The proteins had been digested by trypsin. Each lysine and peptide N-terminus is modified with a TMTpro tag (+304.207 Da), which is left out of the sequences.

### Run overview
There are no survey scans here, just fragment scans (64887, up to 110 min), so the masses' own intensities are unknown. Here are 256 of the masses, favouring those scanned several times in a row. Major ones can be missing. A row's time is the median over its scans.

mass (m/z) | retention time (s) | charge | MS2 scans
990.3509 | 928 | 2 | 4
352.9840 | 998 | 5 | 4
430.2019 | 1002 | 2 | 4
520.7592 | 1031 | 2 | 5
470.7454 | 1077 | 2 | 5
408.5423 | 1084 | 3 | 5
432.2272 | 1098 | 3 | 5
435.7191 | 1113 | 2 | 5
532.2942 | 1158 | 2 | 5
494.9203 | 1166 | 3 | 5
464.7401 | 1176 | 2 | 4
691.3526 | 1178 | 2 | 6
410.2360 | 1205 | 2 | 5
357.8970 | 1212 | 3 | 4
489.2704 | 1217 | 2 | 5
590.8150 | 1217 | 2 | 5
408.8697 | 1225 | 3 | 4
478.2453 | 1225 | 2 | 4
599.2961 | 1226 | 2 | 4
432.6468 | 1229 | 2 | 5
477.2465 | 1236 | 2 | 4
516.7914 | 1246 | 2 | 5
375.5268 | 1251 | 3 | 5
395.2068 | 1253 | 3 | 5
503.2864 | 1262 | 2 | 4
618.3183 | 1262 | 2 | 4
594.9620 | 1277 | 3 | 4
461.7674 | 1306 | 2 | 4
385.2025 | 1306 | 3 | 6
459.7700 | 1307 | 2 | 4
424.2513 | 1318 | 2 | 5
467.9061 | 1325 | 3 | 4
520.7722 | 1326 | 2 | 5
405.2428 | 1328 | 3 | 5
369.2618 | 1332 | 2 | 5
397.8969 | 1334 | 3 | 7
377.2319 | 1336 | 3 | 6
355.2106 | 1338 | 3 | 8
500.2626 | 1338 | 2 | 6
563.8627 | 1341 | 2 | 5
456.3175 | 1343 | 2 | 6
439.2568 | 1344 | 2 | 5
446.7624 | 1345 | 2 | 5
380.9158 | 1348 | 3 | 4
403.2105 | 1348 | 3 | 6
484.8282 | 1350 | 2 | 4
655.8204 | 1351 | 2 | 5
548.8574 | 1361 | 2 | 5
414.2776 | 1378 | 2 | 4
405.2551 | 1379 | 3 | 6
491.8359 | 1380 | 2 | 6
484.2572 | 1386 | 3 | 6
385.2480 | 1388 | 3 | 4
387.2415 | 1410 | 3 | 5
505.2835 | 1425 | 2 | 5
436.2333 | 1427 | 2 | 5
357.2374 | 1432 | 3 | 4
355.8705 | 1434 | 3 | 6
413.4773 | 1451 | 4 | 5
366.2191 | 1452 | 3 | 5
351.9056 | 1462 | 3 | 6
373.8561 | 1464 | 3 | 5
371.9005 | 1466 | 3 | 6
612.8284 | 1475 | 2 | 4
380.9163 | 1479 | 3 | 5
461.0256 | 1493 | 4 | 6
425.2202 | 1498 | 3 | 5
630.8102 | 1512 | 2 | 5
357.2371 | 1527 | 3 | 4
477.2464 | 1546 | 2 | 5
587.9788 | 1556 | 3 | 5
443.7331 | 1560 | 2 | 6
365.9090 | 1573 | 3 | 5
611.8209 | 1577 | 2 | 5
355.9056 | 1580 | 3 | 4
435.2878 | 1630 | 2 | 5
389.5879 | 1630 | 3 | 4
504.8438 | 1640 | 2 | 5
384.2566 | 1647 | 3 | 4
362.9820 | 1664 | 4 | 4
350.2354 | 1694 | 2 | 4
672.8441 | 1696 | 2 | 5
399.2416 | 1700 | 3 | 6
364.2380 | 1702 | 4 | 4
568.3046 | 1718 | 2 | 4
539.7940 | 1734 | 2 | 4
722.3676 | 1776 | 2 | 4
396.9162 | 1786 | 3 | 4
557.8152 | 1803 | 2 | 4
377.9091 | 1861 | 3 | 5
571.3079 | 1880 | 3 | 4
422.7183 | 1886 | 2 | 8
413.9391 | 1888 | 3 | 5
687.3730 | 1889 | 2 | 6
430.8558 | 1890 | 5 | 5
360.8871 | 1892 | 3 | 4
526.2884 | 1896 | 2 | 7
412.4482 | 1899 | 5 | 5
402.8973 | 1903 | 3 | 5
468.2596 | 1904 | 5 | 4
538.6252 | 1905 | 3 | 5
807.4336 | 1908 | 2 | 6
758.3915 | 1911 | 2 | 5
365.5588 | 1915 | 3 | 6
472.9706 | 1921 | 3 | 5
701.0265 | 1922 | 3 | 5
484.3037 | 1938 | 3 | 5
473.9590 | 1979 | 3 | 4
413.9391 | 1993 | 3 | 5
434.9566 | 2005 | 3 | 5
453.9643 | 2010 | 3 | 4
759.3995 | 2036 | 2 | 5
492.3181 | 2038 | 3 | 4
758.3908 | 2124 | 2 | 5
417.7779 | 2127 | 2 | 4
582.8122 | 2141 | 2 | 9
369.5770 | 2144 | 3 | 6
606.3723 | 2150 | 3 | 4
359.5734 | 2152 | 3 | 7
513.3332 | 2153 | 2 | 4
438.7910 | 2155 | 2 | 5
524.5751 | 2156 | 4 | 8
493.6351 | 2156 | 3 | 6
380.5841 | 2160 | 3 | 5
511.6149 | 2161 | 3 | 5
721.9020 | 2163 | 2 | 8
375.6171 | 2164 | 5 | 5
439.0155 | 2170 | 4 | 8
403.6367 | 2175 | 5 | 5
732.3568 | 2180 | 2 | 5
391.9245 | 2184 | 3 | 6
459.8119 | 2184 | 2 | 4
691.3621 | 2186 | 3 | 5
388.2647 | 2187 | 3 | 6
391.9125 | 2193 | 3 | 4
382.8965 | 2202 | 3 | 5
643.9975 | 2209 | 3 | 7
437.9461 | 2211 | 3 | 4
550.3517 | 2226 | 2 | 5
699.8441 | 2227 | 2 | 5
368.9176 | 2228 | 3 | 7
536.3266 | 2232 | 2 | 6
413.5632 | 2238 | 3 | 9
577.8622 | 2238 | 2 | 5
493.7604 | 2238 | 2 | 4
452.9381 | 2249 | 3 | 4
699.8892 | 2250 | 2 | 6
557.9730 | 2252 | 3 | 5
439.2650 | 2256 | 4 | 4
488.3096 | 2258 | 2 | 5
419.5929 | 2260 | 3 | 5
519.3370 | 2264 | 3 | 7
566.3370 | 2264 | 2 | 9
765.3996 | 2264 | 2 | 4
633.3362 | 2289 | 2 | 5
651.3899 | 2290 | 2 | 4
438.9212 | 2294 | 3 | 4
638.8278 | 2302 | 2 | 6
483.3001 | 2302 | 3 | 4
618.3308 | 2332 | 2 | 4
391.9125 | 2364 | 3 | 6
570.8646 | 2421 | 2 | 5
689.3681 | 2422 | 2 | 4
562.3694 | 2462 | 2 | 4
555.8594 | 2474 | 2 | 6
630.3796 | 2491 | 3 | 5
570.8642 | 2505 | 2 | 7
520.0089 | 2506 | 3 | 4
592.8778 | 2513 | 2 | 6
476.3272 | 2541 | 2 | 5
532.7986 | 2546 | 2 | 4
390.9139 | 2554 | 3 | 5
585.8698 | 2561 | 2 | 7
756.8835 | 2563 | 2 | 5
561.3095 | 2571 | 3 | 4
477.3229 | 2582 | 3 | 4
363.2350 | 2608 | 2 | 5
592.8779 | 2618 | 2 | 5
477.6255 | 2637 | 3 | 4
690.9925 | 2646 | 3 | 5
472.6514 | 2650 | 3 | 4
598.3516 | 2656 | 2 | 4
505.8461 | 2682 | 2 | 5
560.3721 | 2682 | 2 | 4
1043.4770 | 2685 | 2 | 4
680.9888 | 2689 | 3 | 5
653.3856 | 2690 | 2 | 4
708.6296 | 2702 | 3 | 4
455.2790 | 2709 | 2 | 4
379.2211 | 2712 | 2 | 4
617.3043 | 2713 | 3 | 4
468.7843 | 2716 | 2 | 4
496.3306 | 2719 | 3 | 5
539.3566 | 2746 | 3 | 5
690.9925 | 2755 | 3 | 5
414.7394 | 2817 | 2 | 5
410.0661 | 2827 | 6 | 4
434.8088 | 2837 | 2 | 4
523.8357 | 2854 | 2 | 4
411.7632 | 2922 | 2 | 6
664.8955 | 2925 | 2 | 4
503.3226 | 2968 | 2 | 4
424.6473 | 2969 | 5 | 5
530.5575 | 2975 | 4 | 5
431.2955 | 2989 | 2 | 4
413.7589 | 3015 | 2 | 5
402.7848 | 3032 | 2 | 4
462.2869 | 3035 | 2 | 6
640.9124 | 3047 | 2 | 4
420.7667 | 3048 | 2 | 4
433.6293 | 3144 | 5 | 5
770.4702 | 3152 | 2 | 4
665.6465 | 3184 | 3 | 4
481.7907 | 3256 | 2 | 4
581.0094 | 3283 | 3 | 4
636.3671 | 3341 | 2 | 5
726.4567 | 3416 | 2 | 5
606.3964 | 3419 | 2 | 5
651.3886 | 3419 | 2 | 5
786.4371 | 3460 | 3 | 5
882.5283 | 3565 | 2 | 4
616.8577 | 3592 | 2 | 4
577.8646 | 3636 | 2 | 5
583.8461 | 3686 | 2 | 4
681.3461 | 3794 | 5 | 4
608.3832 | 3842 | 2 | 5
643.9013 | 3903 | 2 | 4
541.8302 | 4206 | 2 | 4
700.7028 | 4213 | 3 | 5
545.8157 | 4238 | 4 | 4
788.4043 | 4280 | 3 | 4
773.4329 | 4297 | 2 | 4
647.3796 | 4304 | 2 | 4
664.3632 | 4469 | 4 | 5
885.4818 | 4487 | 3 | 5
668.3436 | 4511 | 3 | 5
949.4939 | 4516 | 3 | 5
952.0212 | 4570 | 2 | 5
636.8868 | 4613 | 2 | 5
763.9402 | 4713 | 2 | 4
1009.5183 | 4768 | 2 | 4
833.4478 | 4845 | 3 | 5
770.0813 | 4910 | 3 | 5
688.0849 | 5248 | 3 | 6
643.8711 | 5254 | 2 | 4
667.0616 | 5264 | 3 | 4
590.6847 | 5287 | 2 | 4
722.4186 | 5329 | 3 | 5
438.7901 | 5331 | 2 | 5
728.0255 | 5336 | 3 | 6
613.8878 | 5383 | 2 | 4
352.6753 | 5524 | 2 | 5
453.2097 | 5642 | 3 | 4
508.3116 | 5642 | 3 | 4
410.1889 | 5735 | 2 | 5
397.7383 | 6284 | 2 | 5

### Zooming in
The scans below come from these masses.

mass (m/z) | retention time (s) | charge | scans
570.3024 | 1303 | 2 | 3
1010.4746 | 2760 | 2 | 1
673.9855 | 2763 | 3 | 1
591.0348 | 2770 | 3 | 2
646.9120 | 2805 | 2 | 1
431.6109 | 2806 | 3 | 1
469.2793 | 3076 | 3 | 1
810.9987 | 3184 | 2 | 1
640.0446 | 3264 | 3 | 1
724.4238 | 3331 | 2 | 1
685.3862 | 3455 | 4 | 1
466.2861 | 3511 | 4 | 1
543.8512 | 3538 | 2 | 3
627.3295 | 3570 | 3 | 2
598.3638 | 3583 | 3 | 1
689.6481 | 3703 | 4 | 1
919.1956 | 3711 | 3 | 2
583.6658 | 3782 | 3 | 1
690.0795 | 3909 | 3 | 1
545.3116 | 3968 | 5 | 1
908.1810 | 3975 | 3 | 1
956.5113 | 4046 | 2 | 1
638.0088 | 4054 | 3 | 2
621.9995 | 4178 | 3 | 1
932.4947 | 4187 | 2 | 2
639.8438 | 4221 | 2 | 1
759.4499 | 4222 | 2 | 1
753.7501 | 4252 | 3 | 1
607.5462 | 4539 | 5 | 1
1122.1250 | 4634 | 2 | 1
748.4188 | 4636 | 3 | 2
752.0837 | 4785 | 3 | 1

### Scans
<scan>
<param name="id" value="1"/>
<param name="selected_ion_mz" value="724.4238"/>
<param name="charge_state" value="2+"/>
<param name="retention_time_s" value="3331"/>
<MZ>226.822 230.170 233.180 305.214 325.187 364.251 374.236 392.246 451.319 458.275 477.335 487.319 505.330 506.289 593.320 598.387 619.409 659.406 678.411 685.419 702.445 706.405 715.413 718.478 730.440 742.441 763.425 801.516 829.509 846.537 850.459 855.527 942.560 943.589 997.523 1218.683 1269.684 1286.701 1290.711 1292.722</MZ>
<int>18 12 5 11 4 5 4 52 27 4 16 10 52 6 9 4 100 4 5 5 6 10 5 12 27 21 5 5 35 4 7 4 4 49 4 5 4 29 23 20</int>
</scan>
Marked peaks: 451.319 y1 +K, 598.387 y2 +F, 685.419 y3 +S, 742.441 y4 +G, 855.527 y5 +I, 942.560 y6 +S, 392.246 b1 +S, 506.289 b2 +N, 593.320 b3 +S, 706.405 b4 +I, 763.425 b5 +G, 850.459 b6 +S, 997.523 b7 +F, 364.251 a1, 678.411 a4, 715.413 precursor-H2O^2, 305.214 tag ion
Peptide matches:
#1 SNSIGSFK	99%
Apparently also in the isolation window: SIPGAVPAK (2+, m/z 724.46): 505.330 b2, 619.409 y3, 659.406 b4, 718.478 y4, 730.440 b5, 829.509 b6, 846.537 y6, 943.589 y7

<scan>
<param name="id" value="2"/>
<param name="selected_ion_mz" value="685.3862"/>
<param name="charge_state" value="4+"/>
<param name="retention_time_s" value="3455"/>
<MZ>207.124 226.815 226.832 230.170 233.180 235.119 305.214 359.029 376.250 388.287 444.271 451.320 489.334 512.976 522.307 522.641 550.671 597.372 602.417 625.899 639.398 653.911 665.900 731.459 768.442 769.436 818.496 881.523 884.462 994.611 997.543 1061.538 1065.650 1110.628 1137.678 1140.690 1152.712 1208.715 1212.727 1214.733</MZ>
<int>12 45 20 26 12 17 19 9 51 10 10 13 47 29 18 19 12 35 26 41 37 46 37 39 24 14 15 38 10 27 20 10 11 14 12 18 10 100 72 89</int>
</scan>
Marked peaks: 1061.538 y9, 597.372 b5^2, 665.900 b6^2 +H, 444.271 b6^3, 522.307 b8^3 +PH, 884.462 y8-CH4SO, 997.543 y9-CH4SO, 1110.628 y10-CH4SO, 305.214 tag ion, 522.641 b8^3+i
Peptide matches:
#1 EKVVEHPHILDIAQQAM[Oxidation]R	60%
Apparently also in the isolation window: AILESKT (2+, m/z 685.43): 489.334 b2, 602.417 b3, 639.398 y3, 731.459 b4, 768.442 y4, 818.496 b5, 881.523 y5, 994.611 y6

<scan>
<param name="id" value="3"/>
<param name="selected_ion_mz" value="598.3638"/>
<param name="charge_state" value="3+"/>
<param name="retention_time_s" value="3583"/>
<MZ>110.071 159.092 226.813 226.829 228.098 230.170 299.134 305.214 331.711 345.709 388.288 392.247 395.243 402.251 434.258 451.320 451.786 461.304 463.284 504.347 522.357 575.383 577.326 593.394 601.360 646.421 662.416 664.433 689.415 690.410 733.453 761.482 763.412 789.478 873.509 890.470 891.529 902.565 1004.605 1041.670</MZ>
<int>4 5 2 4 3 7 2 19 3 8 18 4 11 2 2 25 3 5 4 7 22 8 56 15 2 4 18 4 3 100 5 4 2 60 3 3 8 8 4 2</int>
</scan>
Marked peaks: none made
Peptide matches: unidentified

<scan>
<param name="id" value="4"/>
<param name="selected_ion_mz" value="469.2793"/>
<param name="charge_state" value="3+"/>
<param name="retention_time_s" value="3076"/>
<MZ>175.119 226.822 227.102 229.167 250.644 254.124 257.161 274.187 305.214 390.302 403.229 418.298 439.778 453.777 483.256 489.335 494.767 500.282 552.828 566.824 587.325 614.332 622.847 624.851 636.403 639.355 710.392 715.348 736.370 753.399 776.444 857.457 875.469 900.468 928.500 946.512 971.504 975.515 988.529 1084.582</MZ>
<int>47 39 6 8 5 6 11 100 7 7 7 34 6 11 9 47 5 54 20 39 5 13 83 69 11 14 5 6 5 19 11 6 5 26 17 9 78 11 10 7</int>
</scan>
Marked peaks: 175.119 y1 +R, 274.187 y2 +V, 403.229 y3 +E, 500.282 y4 +P, 250.644 y4^2, 988.529 y8, 494.767 y8^2, 418.298 b1 +I, 489.335 b2 +A, 636.403 b3 +F, 453.777 b5^2 +NR, 566.824 b7^2 +PE, 257.161 y2-NH3, 483.256 y4-NH3, 639.355 y5-NH3, 753.399 y6-NH3, 900.468 y7-NH3, 971.504 y8-NH3, 390.302 a1, 227.102 internal PE, 305.214 tag ion
Peptide matches:
#1 IAFNRPEVR	99%

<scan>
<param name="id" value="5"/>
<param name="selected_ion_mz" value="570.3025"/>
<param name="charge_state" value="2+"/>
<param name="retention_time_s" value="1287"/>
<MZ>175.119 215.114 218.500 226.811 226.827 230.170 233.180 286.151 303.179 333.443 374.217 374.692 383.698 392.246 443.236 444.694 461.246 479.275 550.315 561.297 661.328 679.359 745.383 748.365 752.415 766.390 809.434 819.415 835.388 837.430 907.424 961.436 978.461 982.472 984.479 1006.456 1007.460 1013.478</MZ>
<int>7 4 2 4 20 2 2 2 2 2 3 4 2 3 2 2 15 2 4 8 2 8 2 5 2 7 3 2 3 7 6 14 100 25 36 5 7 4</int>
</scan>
Marked peaks: 175.119 y1 +R, 303.179 y3 +AG, 374.217 y4 +A, 461.246 y5 +S, 661.328 y7 +AE, 748.365 y8 +S, 392.246 b1 +S, 479.275 b2 +S, 550.315 b3 +A, 679.359 b4 +E, 766.390 b5 +S, 837.430 b6 +A, 215.114 y2-NH3, 286.151 y3-NH3, 443.236 y5-H2O, 819.415 b6-H2O, 809.434 a6, 561.297 precursor-H2O^2
Peptide matches:
#1 SSAESAAGR	99%

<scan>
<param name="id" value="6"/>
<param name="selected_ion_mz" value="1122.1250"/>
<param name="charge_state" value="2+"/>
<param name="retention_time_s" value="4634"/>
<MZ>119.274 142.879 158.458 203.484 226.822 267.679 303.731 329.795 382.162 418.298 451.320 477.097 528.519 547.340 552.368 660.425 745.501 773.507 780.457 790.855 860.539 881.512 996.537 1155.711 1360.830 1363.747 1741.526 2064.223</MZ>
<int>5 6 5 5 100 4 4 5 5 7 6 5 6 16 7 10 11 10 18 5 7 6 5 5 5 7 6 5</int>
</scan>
Marked peaks: 451.320 y1 +K, 552.368 y2 +T, 780.457 y4 +PM, 881.512 y5 +T, 418.298 b1 +L, 547.340 b2 +E, 660.425 b3 +I, 773.507 b4 +L, 860.539 b5 +S
Peptide matches:
#1 LEILSTSNAETPMTK	99%

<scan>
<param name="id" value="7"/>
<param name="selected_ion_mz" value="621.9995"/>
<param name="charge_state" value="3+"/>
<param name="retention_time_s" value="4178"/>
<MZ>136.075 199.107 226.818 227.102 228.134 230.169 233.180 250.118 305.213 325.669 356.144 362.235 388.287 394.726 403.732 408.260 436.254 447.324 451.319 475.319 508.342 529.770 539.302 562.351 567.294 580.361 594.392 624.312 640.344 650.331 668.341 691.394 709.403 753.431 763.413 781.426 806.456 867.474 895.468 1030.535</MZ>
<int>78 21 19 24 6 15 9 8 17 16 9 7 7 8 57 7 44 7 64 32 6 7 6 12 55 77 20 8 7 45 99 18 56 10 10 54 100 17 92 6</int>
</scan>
Marked peaks: 451.319 y1 +K, 580.361 y2 +E, 709.403 y3 +E, 806.456 y4 +P, 403.732 y4^2, 436.254 b1 +M, 567.294 b2 +M, 668.341 b3 +T, 781.426 b4 +L, 895.468 b5 +N, 562.351 y2-H2O, 691.394 y3-H2O, 394.726 y4-H2O^2, 650.331 b3-H2O, 763.413 b4-H2O, 408.260 a1, 539.302 a2, 640.344 a3, 753.431 a4, 867.474 a5, 199.107 internal PE-CO, 227.102 internal PE, 228.134 internal LN, 356.144 internal PEE, 136.075 imm Y, 305.213 tag ion
Peptide matches:
#1 MMTLNYPEEK	99%

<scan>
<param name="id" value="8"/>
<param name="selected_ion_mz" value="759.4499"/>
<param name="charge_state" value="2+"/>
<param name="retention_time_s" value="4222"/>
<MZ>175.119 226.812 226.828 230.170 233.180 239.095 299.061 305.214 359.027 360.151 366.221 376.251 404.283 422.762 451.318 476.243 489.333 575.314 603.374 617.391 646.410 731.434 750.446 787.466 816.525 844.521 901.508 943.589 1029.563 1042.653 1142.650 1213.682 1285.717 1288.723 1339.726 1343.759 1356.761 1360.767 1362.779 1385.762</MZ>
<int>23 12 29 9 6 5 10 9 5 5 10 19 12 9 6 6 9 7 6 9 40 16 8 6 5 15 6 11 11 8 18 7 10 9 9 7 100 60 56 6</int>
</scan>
Marked peaks: 175.119 y1 +R, 476.243 y4 +VSD, 575.314 y5 +V, 787.466 y7 +LV, 901.508 y8 +N, 1029.563 y9 +Q, 1142.650 y10 +L, 376.251 b1 +A, 489.333 b2 +L, 617.391 b3 +Q, 731.434 b4 +N, 844.521 b5 +L, 943.589 b6 +V, 1042.653 b7 +V, 360.151 y3-NH3, 816.525 a5, 750.446 precursor-H2O^2, 305.214 tag ion
Peptide matches:
#1 ALQNLVVVSDR	99%

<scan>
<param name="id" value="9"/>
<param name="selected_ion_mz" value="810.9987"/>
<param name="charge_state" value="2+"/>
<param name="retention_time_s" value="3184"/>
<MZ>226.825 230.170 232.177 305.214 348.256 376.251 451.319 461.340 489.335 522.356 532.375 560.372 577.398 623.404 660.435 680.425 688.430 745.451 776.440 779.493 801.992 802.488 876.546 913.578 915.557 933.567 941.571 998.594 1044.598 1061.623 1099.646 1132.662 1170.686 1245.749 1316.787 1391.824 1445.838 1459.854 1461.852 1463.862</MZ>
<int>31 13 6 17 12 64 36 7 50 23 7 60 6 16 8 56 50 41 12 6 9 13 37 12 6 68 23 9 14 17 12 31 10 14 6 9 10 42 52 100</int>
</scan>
Marked peaks: 451.319 y1 +K, 522.356 y2 +A, 623.404 y3 +T, 680.425 y4 +G, 779.493 y5 +V, 876.546 y6 +P, 933.567 y7 +G, 1061.623 y8 +Q, 1132.662 y9 +A, 1245.749 y10 +L, 376.251 b1 +A, 489.335 b2 +L, 560.372 b3 +A, 688.430 b4 +Q, 745.451 b5 +G, 941.571 b7 +PV, 998.594 b8 +G, 1099.646 b9 +T, 1170.686 b10 +A, 915.557 y7-H2O, 1044.598 y8-NH3, 348.256 a1, 461.340 a2, 532.375 a3, 660.435 a4, 913.578 a7, 801.992 precursor-H2O^2, 802.488 precursor-NH3^2, 305.214 tag ion
Peptide matches:
#1 ALAQGPVGTAK	99%

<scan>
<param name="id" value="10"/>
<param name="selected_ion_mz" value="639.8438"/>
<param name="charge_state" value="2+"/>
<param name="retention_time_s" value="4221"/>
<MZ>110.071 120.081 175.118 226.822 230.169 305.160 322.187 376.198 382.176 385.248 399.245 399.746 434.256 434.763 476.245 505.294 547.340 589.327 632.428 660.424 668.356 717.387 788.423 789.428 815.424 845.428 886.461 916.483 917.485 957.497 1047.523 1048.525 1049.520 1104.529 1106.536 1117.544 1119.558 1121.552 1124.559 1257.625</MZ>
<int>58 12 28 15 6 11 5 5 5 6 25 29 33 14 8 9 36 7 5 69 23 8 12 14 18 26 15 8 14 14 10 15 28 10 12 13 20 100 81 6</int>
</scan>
Marked peaks: 175.118 y1 +R, 322.187 y2 +F, 845.428 y7, 434.256 b1 +E, 505.294 b2 +A, 668.356 b3 +Y, 815.424 b4 +F, 886.461 b5 +A, 957.497 b6 +A, 305.160 y2-NH3, 376.198 y3-NH3, 382.176 internal AYF, 120.081 imm F
Peptide matches:
#1 EAYFAAFR	99%
Apparently also in the isolation window: EILHAMQAQITAER (3+, m/z 639.02): 476.245 y4, 547.340 b2, 589.327 y5, 660.424 b3, 717.387 y6, 788.423 y7, 916.483 y8, 1047.523 y9

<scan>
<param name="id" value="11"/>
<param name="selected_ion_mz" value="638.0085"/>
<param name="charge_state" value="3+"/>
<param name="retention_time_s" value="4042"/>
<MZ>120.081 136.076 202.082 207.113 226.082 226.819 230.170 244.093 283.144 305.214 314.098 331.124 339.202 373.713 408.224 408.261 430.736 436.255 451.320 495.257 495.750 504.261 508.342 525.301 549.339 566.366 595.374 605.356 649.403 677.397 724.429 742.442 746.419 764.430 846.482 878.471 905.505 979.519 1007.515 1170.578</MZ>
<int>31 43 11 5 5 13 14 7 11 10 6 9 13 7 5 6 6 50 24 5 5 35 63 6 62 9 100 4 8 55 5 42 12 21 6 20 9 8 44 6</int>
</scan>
Marked peaks: 451.320 y1 +K, 508.342 y2 +G, 595.374 y3 +S, 742.442 y4 +F, 905.505 y5 +Y, 436.255 b1 +M, 549.339 b2 +L, 677.397 b3 +Q, 764.430 b4 +S, 878.471 b5 +N, 1007.515 b6 +E, 1170.578 b7 +Y, 724.429 y4-H2O, 746.419 b4-H2O, 408.261 a1, 649.403 a3, 979.519 a6, 202.082 internal SN, 226.082 internal NE-H2O, 244.093 internal NE, 331.124 internal SNE, 120.081 imm F, 136.076 imm Y, 305.214 tag ion
Peptide matches:
#1 MLQSNEYFSGK	99%

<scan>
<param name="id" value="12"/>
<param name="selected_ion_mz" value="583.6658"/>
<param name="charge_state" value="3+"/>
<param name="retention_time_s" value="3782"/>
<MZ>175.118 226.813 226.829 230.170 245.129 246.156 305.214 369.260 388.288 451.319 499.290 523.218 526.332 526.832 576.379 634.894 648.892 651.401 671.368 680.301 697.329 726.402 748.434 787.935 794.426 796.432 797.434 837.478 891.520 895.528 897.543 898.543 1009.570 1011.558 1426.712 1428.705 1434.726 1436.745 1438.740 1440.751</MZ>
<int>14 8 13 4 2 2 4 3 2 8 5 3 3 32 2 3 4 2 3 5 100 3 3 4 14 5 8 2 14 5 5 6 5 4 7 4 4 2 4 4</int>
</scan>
Marked peaks: 175.118 y1 +R, 697.329 y5, 369.260 b1^2 +K, 526.832 b4^2 +SLD, 648.892 b6^2 +PF, 787.935 b8^2 +YD, 680.301 y5-NH3, 245.129 internal PF, 523.218 internal DPFY, 305.214 tag ion
Peptide matches:
#1 KSLDPFYDR	90%

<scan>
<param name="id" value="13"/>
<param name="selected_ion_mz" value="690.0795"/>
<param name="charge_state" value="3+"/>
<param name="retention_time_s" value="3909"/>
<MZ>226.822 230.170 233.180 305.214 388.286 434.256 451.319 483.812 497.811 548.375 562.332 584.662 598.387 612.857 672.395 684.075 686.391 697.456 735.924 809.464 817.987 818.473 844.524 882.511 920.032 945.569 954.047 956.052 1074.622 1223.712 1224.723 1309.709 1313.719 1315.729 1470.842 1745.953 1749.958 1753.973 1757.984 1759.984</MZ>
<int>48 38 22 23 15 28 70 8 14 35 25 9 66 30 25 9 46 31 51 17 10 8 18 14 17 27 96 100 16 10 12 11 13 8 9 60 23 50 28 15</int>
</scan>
Marked peaks: 451.319 y1 +K, 598.387 y2 +F, 697.456 y3 +V, 844.524 y4 +F, 945.569 y5 +T, 1074.622 y6 +E, 817.987 y8^2 +QK, 434.256 b1 +E, 497.811 b3^2 +QK, 562.332 b4^2 +E, 612.857 b5^2 +T, 686.391 b6^2 +F, 1470.842 b7 +V, 735.924 b7^2, 809.464 b8^2 +F, 684.075 precursor-H2O^3, 305.214 tag ion
Peptide matches:
#1 EQKETFVFK	99%

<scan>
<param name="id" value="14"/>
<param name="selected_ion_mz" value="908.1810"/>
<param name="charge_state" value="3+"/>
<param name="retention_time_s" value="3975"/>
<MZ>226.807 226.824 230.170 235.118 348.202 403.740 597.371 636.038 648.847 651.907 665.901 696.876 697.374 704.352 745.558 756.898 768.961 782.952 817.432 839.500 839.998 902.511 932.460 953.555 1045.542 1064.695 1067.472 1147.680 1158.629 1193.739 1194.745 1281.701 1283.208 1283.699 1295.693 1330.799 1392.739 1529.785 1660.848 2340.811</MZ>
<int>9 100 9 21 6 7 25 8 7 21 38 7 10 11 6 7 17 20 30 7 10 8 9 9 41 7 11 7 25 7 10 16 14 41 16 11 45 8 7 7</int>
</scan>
Marked peaks: 704.352 y6, 817.432 y7 +I, 932.460 y8 +D, 1045.542 y9 +L, 1158.629 y10 +I, 1295.693 y11 +H, 1392.739 y12 +P, 696.876 y12^2, 1529.785 y13 +H, 1064.695 b4, 1193.739 b5 +E, 597.371 b5^2, 1330.799 b6 +H, 665.901 b6^2, 782.952 b8^2 +PH, 839.500 b9^2 +I, 953.555 b11^2 +LD, 756.898 y13-NH3^2, 902.511 precursor-NH3^3, 235.118 internal HP, 348.202 internal PHI, 697.374 y12^2+i, 839.998 b9^2+i, 1194.745 b5+i
Peptide matches:
#1 EKVVEHPHILDIAQQAMR	99%

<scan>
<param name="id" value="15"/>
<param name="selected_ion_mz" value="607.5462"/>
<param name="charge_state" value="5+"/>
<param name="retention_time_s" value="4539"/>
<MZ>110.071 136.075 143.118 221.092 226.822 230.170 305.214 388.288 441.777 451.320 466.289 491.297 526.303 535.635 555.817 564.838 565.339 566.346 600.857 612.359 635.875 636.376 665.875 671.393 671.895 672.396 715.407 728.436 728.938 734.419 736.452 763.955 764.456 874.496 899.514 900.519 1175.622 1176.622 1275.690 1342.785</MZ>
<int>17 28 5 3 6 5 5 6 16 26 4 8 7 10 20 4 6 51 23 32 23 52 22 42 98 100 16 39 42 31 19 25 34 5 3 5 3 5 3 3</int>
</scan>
Marked peaks: 226.822 y3^3 +AKR, 441.777 y5^2 +FG, 665.875 y9^2, 715.407 y10^2 +V, 491.297 b3^2 +KED, 555.817 b4^2 +E, 612.359 b5^2 +L, 734.419 b7^2 +PF, 535.635 b8^3 +H, 110.071 imm H, 136.075 imm Y, 305.214 tag ion
Peptide matches:
#1 KEDELPFHVVAYDFGAKR	90%

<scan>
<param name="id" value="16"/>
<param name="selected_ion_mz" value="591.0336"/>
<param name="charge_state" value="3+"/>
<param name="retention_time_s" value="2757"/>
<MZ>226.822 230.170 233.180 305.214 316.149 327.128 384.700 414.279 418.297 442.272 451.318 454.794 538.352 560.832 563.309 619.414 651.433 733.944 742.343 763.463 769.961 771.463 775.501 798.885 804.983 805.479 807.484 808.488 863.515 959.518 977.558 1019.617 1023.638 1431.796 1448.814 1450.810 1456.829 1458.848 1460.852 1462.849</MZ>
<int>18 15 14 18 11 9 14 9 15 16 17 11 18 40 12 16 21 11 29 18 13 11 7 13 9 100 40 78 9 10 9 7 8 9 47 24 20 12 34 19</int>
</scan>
Marked peaks: 451.318 y1 +K, 538.352 y2 +S, 651.433 y3 +L, 863.515 y5 +PD, 977.558 y7 +GG, 454.794 b4^2, 560.832 b6^2 +PD, 305.214 tag ion
Peptide matches:
#1 GKGGPDLSK	99%

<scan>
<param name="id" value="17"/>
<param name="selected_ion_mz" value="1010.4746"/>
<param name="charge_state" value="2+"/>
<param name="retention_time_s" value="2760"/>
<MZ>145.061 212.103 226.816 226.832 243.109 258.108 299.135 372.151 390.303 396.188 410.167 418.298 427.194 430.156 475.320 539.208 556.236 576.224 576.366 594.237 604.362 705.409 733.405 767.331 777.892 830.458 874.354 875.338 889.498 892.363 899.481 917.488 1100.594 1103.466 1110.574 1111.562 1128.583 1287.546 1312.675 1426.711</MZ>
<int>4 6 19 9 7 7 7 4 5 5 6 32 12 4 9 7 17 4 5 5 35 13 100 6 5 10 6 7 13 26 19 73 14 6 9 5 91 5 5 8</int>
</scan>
Marked peaks: 594.237 y6, 892.363 y9 +PSN, 1103.466 y11 +PN, 1287.546 y13 +PS, 418.298 b1 +L, 475.320 b2 +G, 604.362 b3 +E, 733.405 b4 +E, 830.458 b5 +P, 917.488 b6 +S, 1128.583 b8 +PN, 1312.675 b10 +PS, 1426.711 b11 +N, 145.061 y2-H2O, 576.224 y6-H2O, 874.354 y9-H2O, 875.338 y9-NH3, 899.481 b6-H2O, 1110.574 b8-H2O, 1111.562 b8-NH3, 390.303 a1, 576.366 a3, 705.409 a4, 889.498 a6, 1100.594 a8, 212.103 internal PN, 243.109 internal NQ, 258.108 internal QE, 299.135 internal SPN, 372.151 internal NQE, 396.188 internal PSPN, 427.194 internal PSNQ, 556.236 internal PSNQE
Peptide matches:
#1 LGEEPSPNPSNQESSGS	99%

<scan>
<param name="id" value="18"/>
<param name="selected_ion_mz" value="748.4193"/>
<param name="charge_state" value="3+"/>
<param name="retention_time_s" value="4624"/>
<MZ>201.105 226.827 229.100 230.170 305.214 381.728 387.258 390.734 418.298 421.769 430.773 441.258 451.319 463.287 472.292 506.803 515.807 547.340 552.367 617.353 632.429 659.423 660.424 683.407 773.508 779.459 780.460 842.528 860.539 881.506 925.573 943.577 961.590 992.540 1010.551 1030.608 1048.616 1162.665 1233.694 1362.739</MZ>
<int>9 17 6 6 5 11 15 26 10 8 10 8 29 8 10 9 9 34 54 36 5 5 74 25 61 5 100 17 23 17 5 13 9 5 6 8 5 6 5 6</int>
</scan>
The same neutral mass as scan 6, in a different charge state and at about the same time. The peaks in common include that scan's b2, b3, b4, b5, y1, y2, y4 and y5.
Marked peaks: 451.319 y1 +K, 552.367 y2 +T, 683.407 y3 +M, 780.460 y4 +P, 390.734 y4^2, 881.506 y5 +T, 441.258 y5^2, 1010.551 y6 +E, 418.298 b1 +L, 547.340 b2 +E, 660.424 b3 +I, 773.508 b4 +L, 860.539 b5 +S, 961.590 b6 +T, 1048.616 b7 +S, 1162.665 b8 +N, 1233.694 b9 +A, 1362.739 b10 +E, 381.728 y4-H2O^2, 992.540 y6-H2O, 842.528 b5-H2O, 943.577 b6-H2O, 1030.608 b7-H2O, 632.429 a3, 201.105 internal PM-CO, 229.100 internal PM, 305.214 tag ion
Peptide matches:
#1 LEILSTSNAETPMTK	99%

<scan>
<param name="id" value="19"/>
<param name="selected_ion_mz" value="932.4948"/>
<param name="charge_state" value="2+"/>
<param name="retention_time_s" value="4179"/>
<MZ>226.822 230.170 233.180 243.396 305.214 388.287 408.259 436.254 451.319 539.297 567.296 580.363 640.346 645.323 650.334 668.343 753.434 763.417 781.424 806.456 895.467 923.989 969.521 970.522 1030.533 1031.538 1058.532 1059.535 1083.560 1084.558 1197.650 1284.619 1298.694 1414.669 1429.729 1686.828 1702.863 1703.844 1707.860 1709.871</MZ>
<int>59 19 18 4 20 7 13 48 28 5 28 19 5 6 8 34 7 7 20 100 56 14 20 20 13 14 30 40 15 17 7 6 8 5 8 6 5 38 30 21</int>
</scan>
Same neutral mass as scan 7, at another charge and at about the same time. Recurring here: that scan's b1, b2, b3, b4, b5, y1, y2 and y4.
Marked peaks: 451.319 y1 +K, 580.363 y2 +E, 806.456 y4 +PE, 969.521 y5 +Y, 1083.560 y6 +N, 436.254 b1 +M, 567.296 b2 +M, 668.343 b3 +T, 781.424 b4 +L, 895.467 b5 +N, 1058.532 b6 +Y, 1284.619 b8 +PE, 650.334 b3-H2O, 763.417 b4-H2O, 408.259 a1, 539.297 a2, 640.346 a3, 753.434 a4, 1030.533 a6, 923.989 precursor-NH3^2, 305.214 tag ion, 970.522 y5+i, 1031.538 a6+i, 1084.558 y6+i
Peptide matches:
#1 MMTLNYPEEK	99%

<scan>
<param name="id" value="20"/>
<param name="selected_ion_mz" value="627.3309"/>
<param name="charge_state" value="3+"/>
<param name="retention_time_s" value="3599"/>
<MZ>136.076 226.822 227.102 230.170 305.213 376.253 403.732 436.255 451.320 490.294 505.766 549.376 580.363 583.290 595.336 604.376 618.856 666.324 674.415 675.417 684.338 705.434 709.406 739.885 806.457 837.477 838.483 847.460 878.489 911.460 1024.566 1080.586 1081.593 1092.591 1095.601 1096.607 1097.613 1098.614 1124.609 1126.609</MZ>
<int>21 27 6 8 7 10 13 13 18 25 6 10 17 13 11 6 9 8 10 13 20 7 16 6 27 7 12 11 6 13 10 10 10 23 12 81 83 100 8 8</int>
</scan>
Compared with scan 7, the neutral mass is about 15.99 Da heavier. Recurring here: scan 7's b1, y1, y2, y3, y4 and y4^2. Shifted by that mass: scan 7's b2 to 583.290, b3 to 684.338, b5 to 911.460.
Marked peaks: 451.320 y1 +K, 580.363 y2 +E, 709.406 y3 +E, 806.457 y4 +P, 403.732 y4^2, 436.255 b1 +M, 583.290 b2 +M[Oxidation], 684.338 b3 +T, 911.460 b5 +LN, 666.324 b3-H2O, 847.460 b5-CH4SO, 136.076 imm Y, 305.213 tag ion
Peptide matches:
#1 MM[Oxidation]TLNYPEEK	98%

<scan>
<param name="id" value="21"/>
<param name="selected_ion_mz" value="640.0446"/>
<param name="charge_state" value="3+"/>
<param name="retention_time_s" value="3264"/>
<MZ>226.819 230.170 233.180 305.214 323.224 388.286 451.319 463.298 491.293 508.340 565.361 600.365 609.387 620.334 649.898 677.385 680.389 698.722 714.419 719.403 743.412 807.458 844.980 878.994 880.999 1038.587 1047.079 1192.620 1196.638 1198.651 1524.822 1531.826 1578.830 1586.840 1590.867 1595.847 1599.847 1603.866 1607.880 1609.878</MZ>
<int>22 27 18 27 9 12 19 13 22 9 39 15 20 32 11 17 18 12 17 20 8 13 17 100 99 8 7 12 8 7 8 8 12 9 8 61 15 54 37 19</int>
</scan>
Marked peaks: 451.319 y1 +K, 565.361 y2 +N, 680.389 y3 +D, 600.365 y5^2 +SK, 649.898 y6^2 +V, 714.419 y7^2 +E, 491.293 b1 +W, 620.334 b2 +E, 719.403 b3 +V, 677.385 b6^2 +SKD, 463.298 a1, 305.214 tag ion
Peptide matches:
#1 WEVSKDNK	99%

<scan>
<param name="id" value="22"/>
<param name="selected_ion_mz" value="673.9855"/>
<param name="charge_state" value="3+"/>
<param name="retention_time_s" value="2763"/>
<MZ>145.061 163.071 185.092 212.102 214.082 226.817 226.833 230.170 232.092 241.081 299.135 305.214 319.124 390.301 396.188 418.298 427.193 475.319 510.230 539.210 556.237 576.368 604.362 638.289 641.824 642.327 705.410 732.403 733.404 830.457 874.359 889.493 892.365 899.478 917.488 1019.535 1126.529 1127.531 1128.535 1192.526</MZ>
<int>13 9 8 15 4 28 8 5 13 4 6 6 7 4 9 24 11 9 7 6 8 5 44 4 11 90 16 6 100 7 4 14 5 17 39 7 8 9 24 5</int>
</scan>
The same neutral mass as scan 17, at another charge and at about the same time. Recurring here: scan 17's b1, b2, b3, b4, b5, b6 and y9.
Marked peaks: 163.071 y2 +GS, 892.365 y9, 418.298 b1 +L, 475.319 b2 +G, 604.362 b3 +E, 733.404 b4 +E, 830.457 b5 +P, 917.488 b6 +S, 145.061 y2-H2O, 232.092 y3-H2O, 319.124 y4-H2O, 874.359 y9-H2O, 899.478 b6-H2O, 390.301 a1, 576.368 a3, 705.410 a4, 889.493 a6, 185.092 internal PS, 212.102 internal PN, 299.135 internal SPN, 396.188 internal PSPN, 427.193 internal PSNQ, 510.230 internal PNPSN, 556.237 internal PSNQE, 638.289 internal PNPSNQ, 305.214 tag ion
Peptide matches:
#1 LGEEPSPNPSNQESSGS	99%

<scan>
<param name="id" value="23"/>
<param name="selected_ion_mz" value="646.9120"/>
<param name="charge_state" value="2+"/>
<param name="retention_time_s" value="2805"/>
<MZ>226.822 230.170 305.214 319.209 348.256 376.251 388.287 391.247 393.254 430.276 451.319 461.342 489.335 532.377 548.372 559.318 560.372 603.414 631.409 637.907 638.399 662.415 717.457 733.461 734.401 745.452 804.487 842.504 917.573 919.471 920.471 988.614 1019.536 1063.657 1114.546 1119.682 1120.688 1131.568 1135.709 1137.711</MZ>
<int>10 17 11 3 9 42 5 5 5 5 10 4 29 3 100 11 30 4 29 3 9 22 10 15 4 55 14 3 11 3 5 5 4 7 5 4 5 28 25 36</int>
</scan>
Marked peaks: 451.319 y1 +K, 548.372 y2 +P, 662.415 y3 +N, 804.487 y5 +AA, 917.573 y6 +L, 376.251 b1 +A, 489.335 b2 +L, 560.372 b3 +A, 631.409 b4 +A, 745.452 b5 +N, 842.504 b6 +P, 348.256 a1, 461.342 a2, 532.377 a3, 603.414 a4, 717.457 a5, 637.907 precursor-H2O^2, 638.399 precursor-NH3^2, 305.214 tag ion
Peptide matches:
#1 ALAANPK	99%

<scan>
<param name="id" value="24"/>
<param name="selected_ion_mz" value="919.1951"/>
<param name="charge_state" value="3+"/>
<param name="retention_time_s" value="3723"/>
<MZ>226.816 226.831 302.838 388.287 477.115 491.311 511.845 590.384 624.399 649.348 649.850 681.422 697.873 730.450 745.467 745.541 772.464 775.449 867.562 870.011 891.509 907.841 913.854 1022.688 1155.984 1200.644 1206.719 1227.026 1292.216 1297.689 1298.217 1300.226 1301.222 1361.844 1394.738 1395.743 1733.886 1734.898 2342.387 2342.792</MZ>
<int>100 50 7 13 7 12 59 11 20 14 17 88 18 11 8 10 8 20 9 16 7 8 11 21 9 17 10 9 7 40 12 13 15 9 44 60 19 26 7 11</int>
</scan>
Marked peaks: 775.449 y6, 1200.644 y10, 1297.689 y11 +P, 649.348 y11^2, 1394.738 y12 +P, 697.873 y12^2, 1733.886 y15 +PQN, 491.311 b2 +SV, 590.384 b3 +V, 1022.688 b4 +K, 511.845 b4^2, 624.399 b6^2 +PQ, 1361.844 b7 +N, 681.422 b7^2, 772.464 internal KPQN, 649.850 y11^2+i, 1395.743 y12+i, 1734.898 y15+i
Peptide matches:
#1 SVVKPQNPPPAQEPNYLLR	90%

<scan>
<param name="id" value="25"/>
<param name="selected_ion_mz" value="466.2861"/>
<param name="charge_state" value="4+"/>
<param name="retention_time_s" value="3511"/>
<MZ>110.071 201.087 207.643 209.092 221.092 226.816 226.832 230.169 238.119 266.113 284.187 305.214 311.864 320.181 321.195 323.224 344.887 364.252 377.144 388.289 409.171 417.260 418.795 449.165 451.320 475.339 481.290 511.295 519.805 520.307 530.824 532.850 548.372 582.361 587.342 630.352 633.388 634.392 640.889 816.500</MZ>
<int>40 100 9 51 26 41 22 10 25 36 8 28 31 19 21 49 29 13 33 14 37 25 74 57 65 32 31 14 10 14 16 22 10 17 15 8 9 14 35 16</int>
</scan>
Marked peaks: 451.320 y1 +K, 582.361 y2 +M, 418.795 b2^2 +VK, 475.339 b3^2 +L, 532.850 b4^2 +D, 640.889 b6^2 +TD, 305.214 tag ion
Peptide matches:
#1 VKLDTDMK	99%

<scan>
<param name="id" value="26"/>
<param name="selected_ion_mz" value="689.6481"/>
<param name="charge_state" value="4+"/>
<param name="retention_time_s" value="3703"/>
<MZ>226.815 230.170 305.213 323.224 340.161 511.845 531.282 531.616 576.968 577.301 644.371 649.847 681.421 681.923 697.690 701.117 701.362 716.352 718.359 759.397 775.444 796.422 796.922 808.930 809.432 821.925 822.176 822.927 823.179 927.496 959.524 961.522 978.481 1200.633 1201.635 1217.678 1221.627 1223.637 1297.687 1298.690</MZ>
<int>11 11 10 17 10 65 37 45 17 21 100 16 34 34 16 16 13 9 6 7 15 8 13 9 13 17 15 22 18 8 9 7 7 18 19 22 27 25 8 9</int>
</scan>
The same neutral mass as scan 24, at another charge and at about the same time. The peaks in common include scan 24's b4^2, b7^2, y6, y10 and y11.
Marked peaks: 775.444 y6, 1200.633 y10, 1297.687 y11 +P, 511.845 b4^2, 681.421 b7^2 +PQN, 305.213 tag ion, 681.923 b7^2+i, 1201.635 y10+i, 1298.690 y11+i
Peptide matches:
#1 SVVKPQNPPPAQEPNYLLR	90%

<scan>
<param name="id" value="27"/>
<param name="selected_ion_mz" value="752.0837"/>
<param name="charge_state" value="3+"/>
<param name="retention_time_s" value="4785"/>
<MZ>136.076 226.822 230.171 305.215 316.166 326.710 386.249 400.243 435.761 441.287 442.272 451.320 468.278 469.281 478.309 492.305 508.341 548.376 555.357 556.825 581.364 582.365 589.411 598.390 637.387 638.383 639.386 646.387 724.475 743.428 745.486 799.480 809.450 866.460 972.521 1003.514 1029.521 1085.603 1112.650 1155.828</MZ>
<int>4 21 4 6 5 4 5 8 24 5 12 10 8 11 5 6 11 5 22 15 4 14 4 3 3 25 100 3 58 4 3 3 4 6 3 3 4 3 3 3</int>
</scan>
Marked peaks: none made
Peptide matches: unidentified

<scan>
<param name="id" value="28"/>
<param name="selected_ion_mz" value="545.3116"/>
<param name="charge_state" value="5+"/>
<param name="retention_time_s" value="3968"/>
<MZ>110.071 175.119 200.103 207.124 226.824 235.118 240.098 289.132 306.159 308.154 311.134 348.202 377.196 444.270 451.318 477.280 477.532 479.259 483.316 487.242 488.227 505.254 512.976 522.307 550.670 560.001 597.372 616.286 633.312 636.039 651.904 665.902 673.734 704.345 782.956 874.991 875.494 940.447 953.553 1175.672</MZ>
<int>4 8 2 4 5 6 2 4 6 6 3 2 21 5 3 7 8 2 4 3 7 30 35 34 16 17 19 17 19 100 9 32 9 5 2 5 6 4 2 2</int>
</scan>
Same neutral mass as scan 14, in a different charge state and at about the same time. The peaks in common include scan 14's b5^2, b6^2, b8^2, b11^2 and y6.
Marked peaks: 175.119 y1 +R, 306.159 y2 +M, 377.196 y3 +A, 505.254 y4 +Q, 633.312 y5 +Q, 704.345 y6 +A, 483.316 b3^2 +EKV, 597.372 b5^2 +VE, 665.902 b6^2 +H, 444.270 b6^3, 782.956 b8^2 +PH, 522.307 b8^3, 560.001 b9^3 +I, 953.553 b11^2 +LD, 636.039 b11^3, 673.734 b12^3 +I, 289.132 y2-NH3, 487.242 y4-H2O, 488.227 y4-NH3, 616.286 y5-NH3, 200.103 internal AQ, 207.124 internal HP-CO, 235.118 internal HP, 348.202 internal PHI, 479.259 internal HILD, 110.071 imm H
Peptide matches:
#1 EKVVEHPHILDIAQQAMR	99%

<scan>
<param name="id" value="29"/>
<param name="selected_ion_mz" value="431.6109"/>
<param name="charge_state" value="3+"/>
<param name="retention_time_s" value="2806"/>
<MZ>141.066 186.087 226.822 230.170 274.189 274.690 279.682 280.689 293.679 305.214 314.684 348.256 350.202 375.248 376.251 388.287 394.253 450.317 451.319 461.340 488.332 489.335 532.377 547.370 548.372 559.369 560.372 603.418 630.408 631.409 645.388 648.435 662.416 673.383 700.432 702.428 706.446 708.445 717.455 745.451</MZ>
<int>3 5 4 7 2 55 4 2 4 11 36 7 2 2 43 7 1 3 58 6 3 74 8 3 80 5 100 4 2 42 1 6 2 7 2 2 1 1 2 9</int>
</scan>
Same neutral mass as scan 23, in a different charge state and at about the same time. The peaks in common include scan 23's b1, b2, b3, b4, b5, y1, y2 and y3.
Marked peaks: 451.319 y1 +K, 548.372 y2 +P, 274.690 y2^2, 662.416 y3 +N, 376.251 b1 +A, 489.335 b2 +L, 560.372 b3 +A, 631.409 b4 +A, 745.451 b5 +N, 645.388 y3-NH3, 348.256 a1, 461.340 a2, 532.377 a3, 603.418 a4, 717.455 a5, 186.087 internal AN, 305.214 tag ion
Peptide matches:
#1 ALAANPK	99%

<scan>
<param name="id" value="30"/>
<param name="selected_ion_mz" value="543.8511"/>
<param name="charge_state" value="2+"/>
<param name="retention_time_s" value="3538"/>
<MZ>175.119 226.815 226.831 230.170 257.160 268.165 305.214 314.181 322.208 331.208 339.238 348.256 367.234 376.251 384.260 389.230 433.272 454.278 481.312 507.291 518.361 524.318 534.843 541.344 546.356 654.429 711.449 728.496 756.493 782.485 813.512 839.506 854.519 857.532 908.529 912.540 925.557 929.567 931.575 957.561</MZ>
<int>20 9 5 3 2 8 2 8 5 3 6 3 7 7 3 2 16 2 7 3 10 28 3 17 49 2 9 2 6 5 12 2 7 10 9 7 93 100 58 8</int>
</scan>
Marked peaks: 175.119 y1 +R, 331.208 y3 +GV, 541.344 y5 +PL, 654.429 y6 +I, 711.449 y7 +G, 376.251 b1 +A, 433.272 b2 +G, 546.356 b3 +I, 756.493 b5 +PL, 813.512 b6 +G, 257.160 y2-NH3, 314.181 y3-NH3, 524.318 y5-NH3, 348.256 a1, 518.361 a3, 728.496 a5, 534.843 precursor-H2O^2, 268.165 internal GIP, 367.234 internal PLGV, 305.214 tag ion
Peptide matches:
#1 AGIPLGVR	99%

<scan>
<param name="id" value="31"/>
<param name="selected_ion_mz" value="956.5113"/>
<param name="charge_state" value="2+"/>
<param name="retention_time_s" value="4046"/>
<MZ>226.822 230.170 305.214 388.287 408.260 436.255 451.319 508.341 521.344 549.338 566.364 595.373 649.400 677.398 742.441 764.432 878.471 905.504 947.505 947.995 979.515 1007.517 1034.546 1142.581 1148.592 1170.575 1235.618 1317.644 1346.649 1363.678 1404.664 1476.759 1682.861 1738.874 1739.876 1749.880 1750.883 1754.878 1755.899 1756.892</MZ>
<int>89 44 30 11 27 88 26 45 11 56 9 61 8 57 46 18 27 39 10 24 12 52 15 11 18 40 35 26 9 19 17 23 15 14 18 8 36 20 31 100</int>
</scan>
The same neutral mass as scan 11, at another charge and at about the same time. Recurring here: scan 11's b5, b6, b7, y1, y2, y3, y4 and y5.
Marked peaks: 451.319 y1 +K, 508.341 y2 +G, 595.373 y3 +S, 742.441 y4 +F, 905.504 y5 +Y, 1034.546 y6 +E, 1148.592 y7 +N, 1235.618 y8 +S, 1363.678 y9 +Q, 1476.759 y10 +L, 436.255 b1 +M, 549.338 b2 +L, 677.398 b3 +Q, 764.432 b4 +S, 878.471 b5 +N, 1007.517 b6 +E, 1170.575 b7 +Y, 1317.644 b8 +F, 1346.649 y9-NH3, 408.260 a1, 521.344 a2, 649.400 a3, 979.515 a6, 1142.581 a7, 947.505 precursor-H2O^2, 947.995 precursor-NH3^2, 305.214 tag ion
Peptide matches:
#1 MLQSNEYFSGK	99%

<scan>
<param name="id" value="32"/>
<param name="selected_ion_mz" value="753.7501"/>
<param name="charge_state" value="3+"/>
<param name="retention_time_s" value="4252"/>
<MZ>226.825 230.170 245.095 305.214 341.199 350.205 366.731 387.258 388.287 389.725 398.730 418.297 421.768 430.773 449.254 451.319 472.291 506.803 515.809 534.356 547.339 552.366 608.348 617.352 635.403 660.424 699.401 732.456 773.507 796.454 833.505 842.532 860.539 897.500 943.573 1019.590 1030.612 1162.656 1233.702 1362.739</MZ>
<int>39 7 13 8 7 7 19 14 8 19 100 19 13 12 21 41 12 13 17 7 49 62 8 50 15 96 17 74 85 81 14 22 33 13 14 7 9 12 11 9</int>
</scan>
Against scan 18, the neutral mass is about 15.99 Da heavier. Recurring here: scan 18's b3, b4, b5, b8, b9, b10, y1 and y2. Moved by the same mass, divided by the ion's charge: scan 18's y3 to 699.401, y4 to 796.454, y4^2 to 398.730, y5 to 897.500, y5^2 to 449.254.
Marked peaks: 451.319 y1 +K, 552.366 y2 +T, 699.401 y3 +M[Oxidation], 350.205 y3^2, 796.454 y4 +P, 398.730 y4^2, 897.500 y5 +T, 449.254 y5^2, 418.297 b1 +L, 547.339 b2 +E, 660.424 b3 +I, 773.507 b4 +L, 860.539 b5 +S, 1162.656 b8 +TSN, 1233.702 b9 +A, 1362.739 b10 +E, 534.356 y2-H2O, 635.403 y3-CH4SO, 341.199 y3-H2O^2, 732.456 y4-CH4SO, 366.731 y4-CH4SO^2, 389.725 y4-H2O^2, 833.505 y5-CH4SO, 842.532 b5-H2O, 943.573 b6-H2O, 1030.612 b7-H2O, 245.095 internal PM[Oxidation], 305.214 tag ion
Peptide matches:
#1 LEILSTSNAETPM[Oxidation]TK	99%

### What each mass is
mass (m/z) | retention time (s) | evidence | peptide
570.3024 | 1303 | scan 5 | SSAESAAGR
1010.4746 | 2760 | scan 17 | LGEEPSPNPSNQESSGS
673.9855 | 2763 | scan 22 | LGEEPSPNPSNQESSGS
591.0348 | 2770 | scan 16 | GKGGPDLSK
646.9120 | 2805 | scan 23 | ALAANPK
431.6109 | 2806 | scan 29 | ALAANPK
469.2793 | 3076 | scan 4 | IAFNRPEVR
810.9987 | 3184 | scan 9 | ALAQGPVGTAK
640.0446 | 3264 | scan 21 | WEVSKDNK
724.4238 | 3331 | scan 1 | SNSIGSFK
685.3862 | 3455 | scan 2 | EKVVEHPHILDIAQQAM[Oxidation]R (uncertain)
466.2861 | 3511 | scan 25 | VKLDTDMK
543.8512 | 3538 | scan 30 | AGIPLGVR
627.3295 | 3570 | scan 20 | MM[Oxidation]TLNYPEEK
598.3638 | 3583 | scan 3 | unassigned
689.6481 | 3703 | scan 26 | SVVKPQNPPPAQEPNYLLR
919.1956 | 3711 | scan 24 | SVVKPQNPPPAQEPNYLLR
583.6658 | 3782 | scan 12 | KSLDPFYDR
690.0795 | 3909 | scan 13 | EQKETFVFK
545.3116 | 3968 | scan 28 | EKVVEHPHILDIAQQAMR
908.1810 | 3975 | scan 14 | EKVVEHPHILDIAQQAMR
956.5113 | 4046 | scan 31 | MLQSNEYFSGK
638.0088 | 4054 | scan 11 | MLQSNEYFSGK
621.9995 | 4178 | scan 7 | MMTLNYPEEK
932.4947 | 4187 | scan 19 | MMTLNYPEEK
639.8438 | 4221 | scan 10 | EAYFAAFR
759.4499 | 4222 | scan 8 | ALQNLVVVSDR
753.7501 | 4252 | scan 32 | LEILSTSNAETPM[Oxidation]TK
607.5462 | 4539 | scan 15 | KEDELPFHVVAYDFGAKR
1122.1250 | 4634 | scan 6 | LEILSTSNAETPMTK
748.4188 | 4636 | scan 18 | LEILSTSNAETPMTK
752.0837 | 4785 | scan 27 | unassigned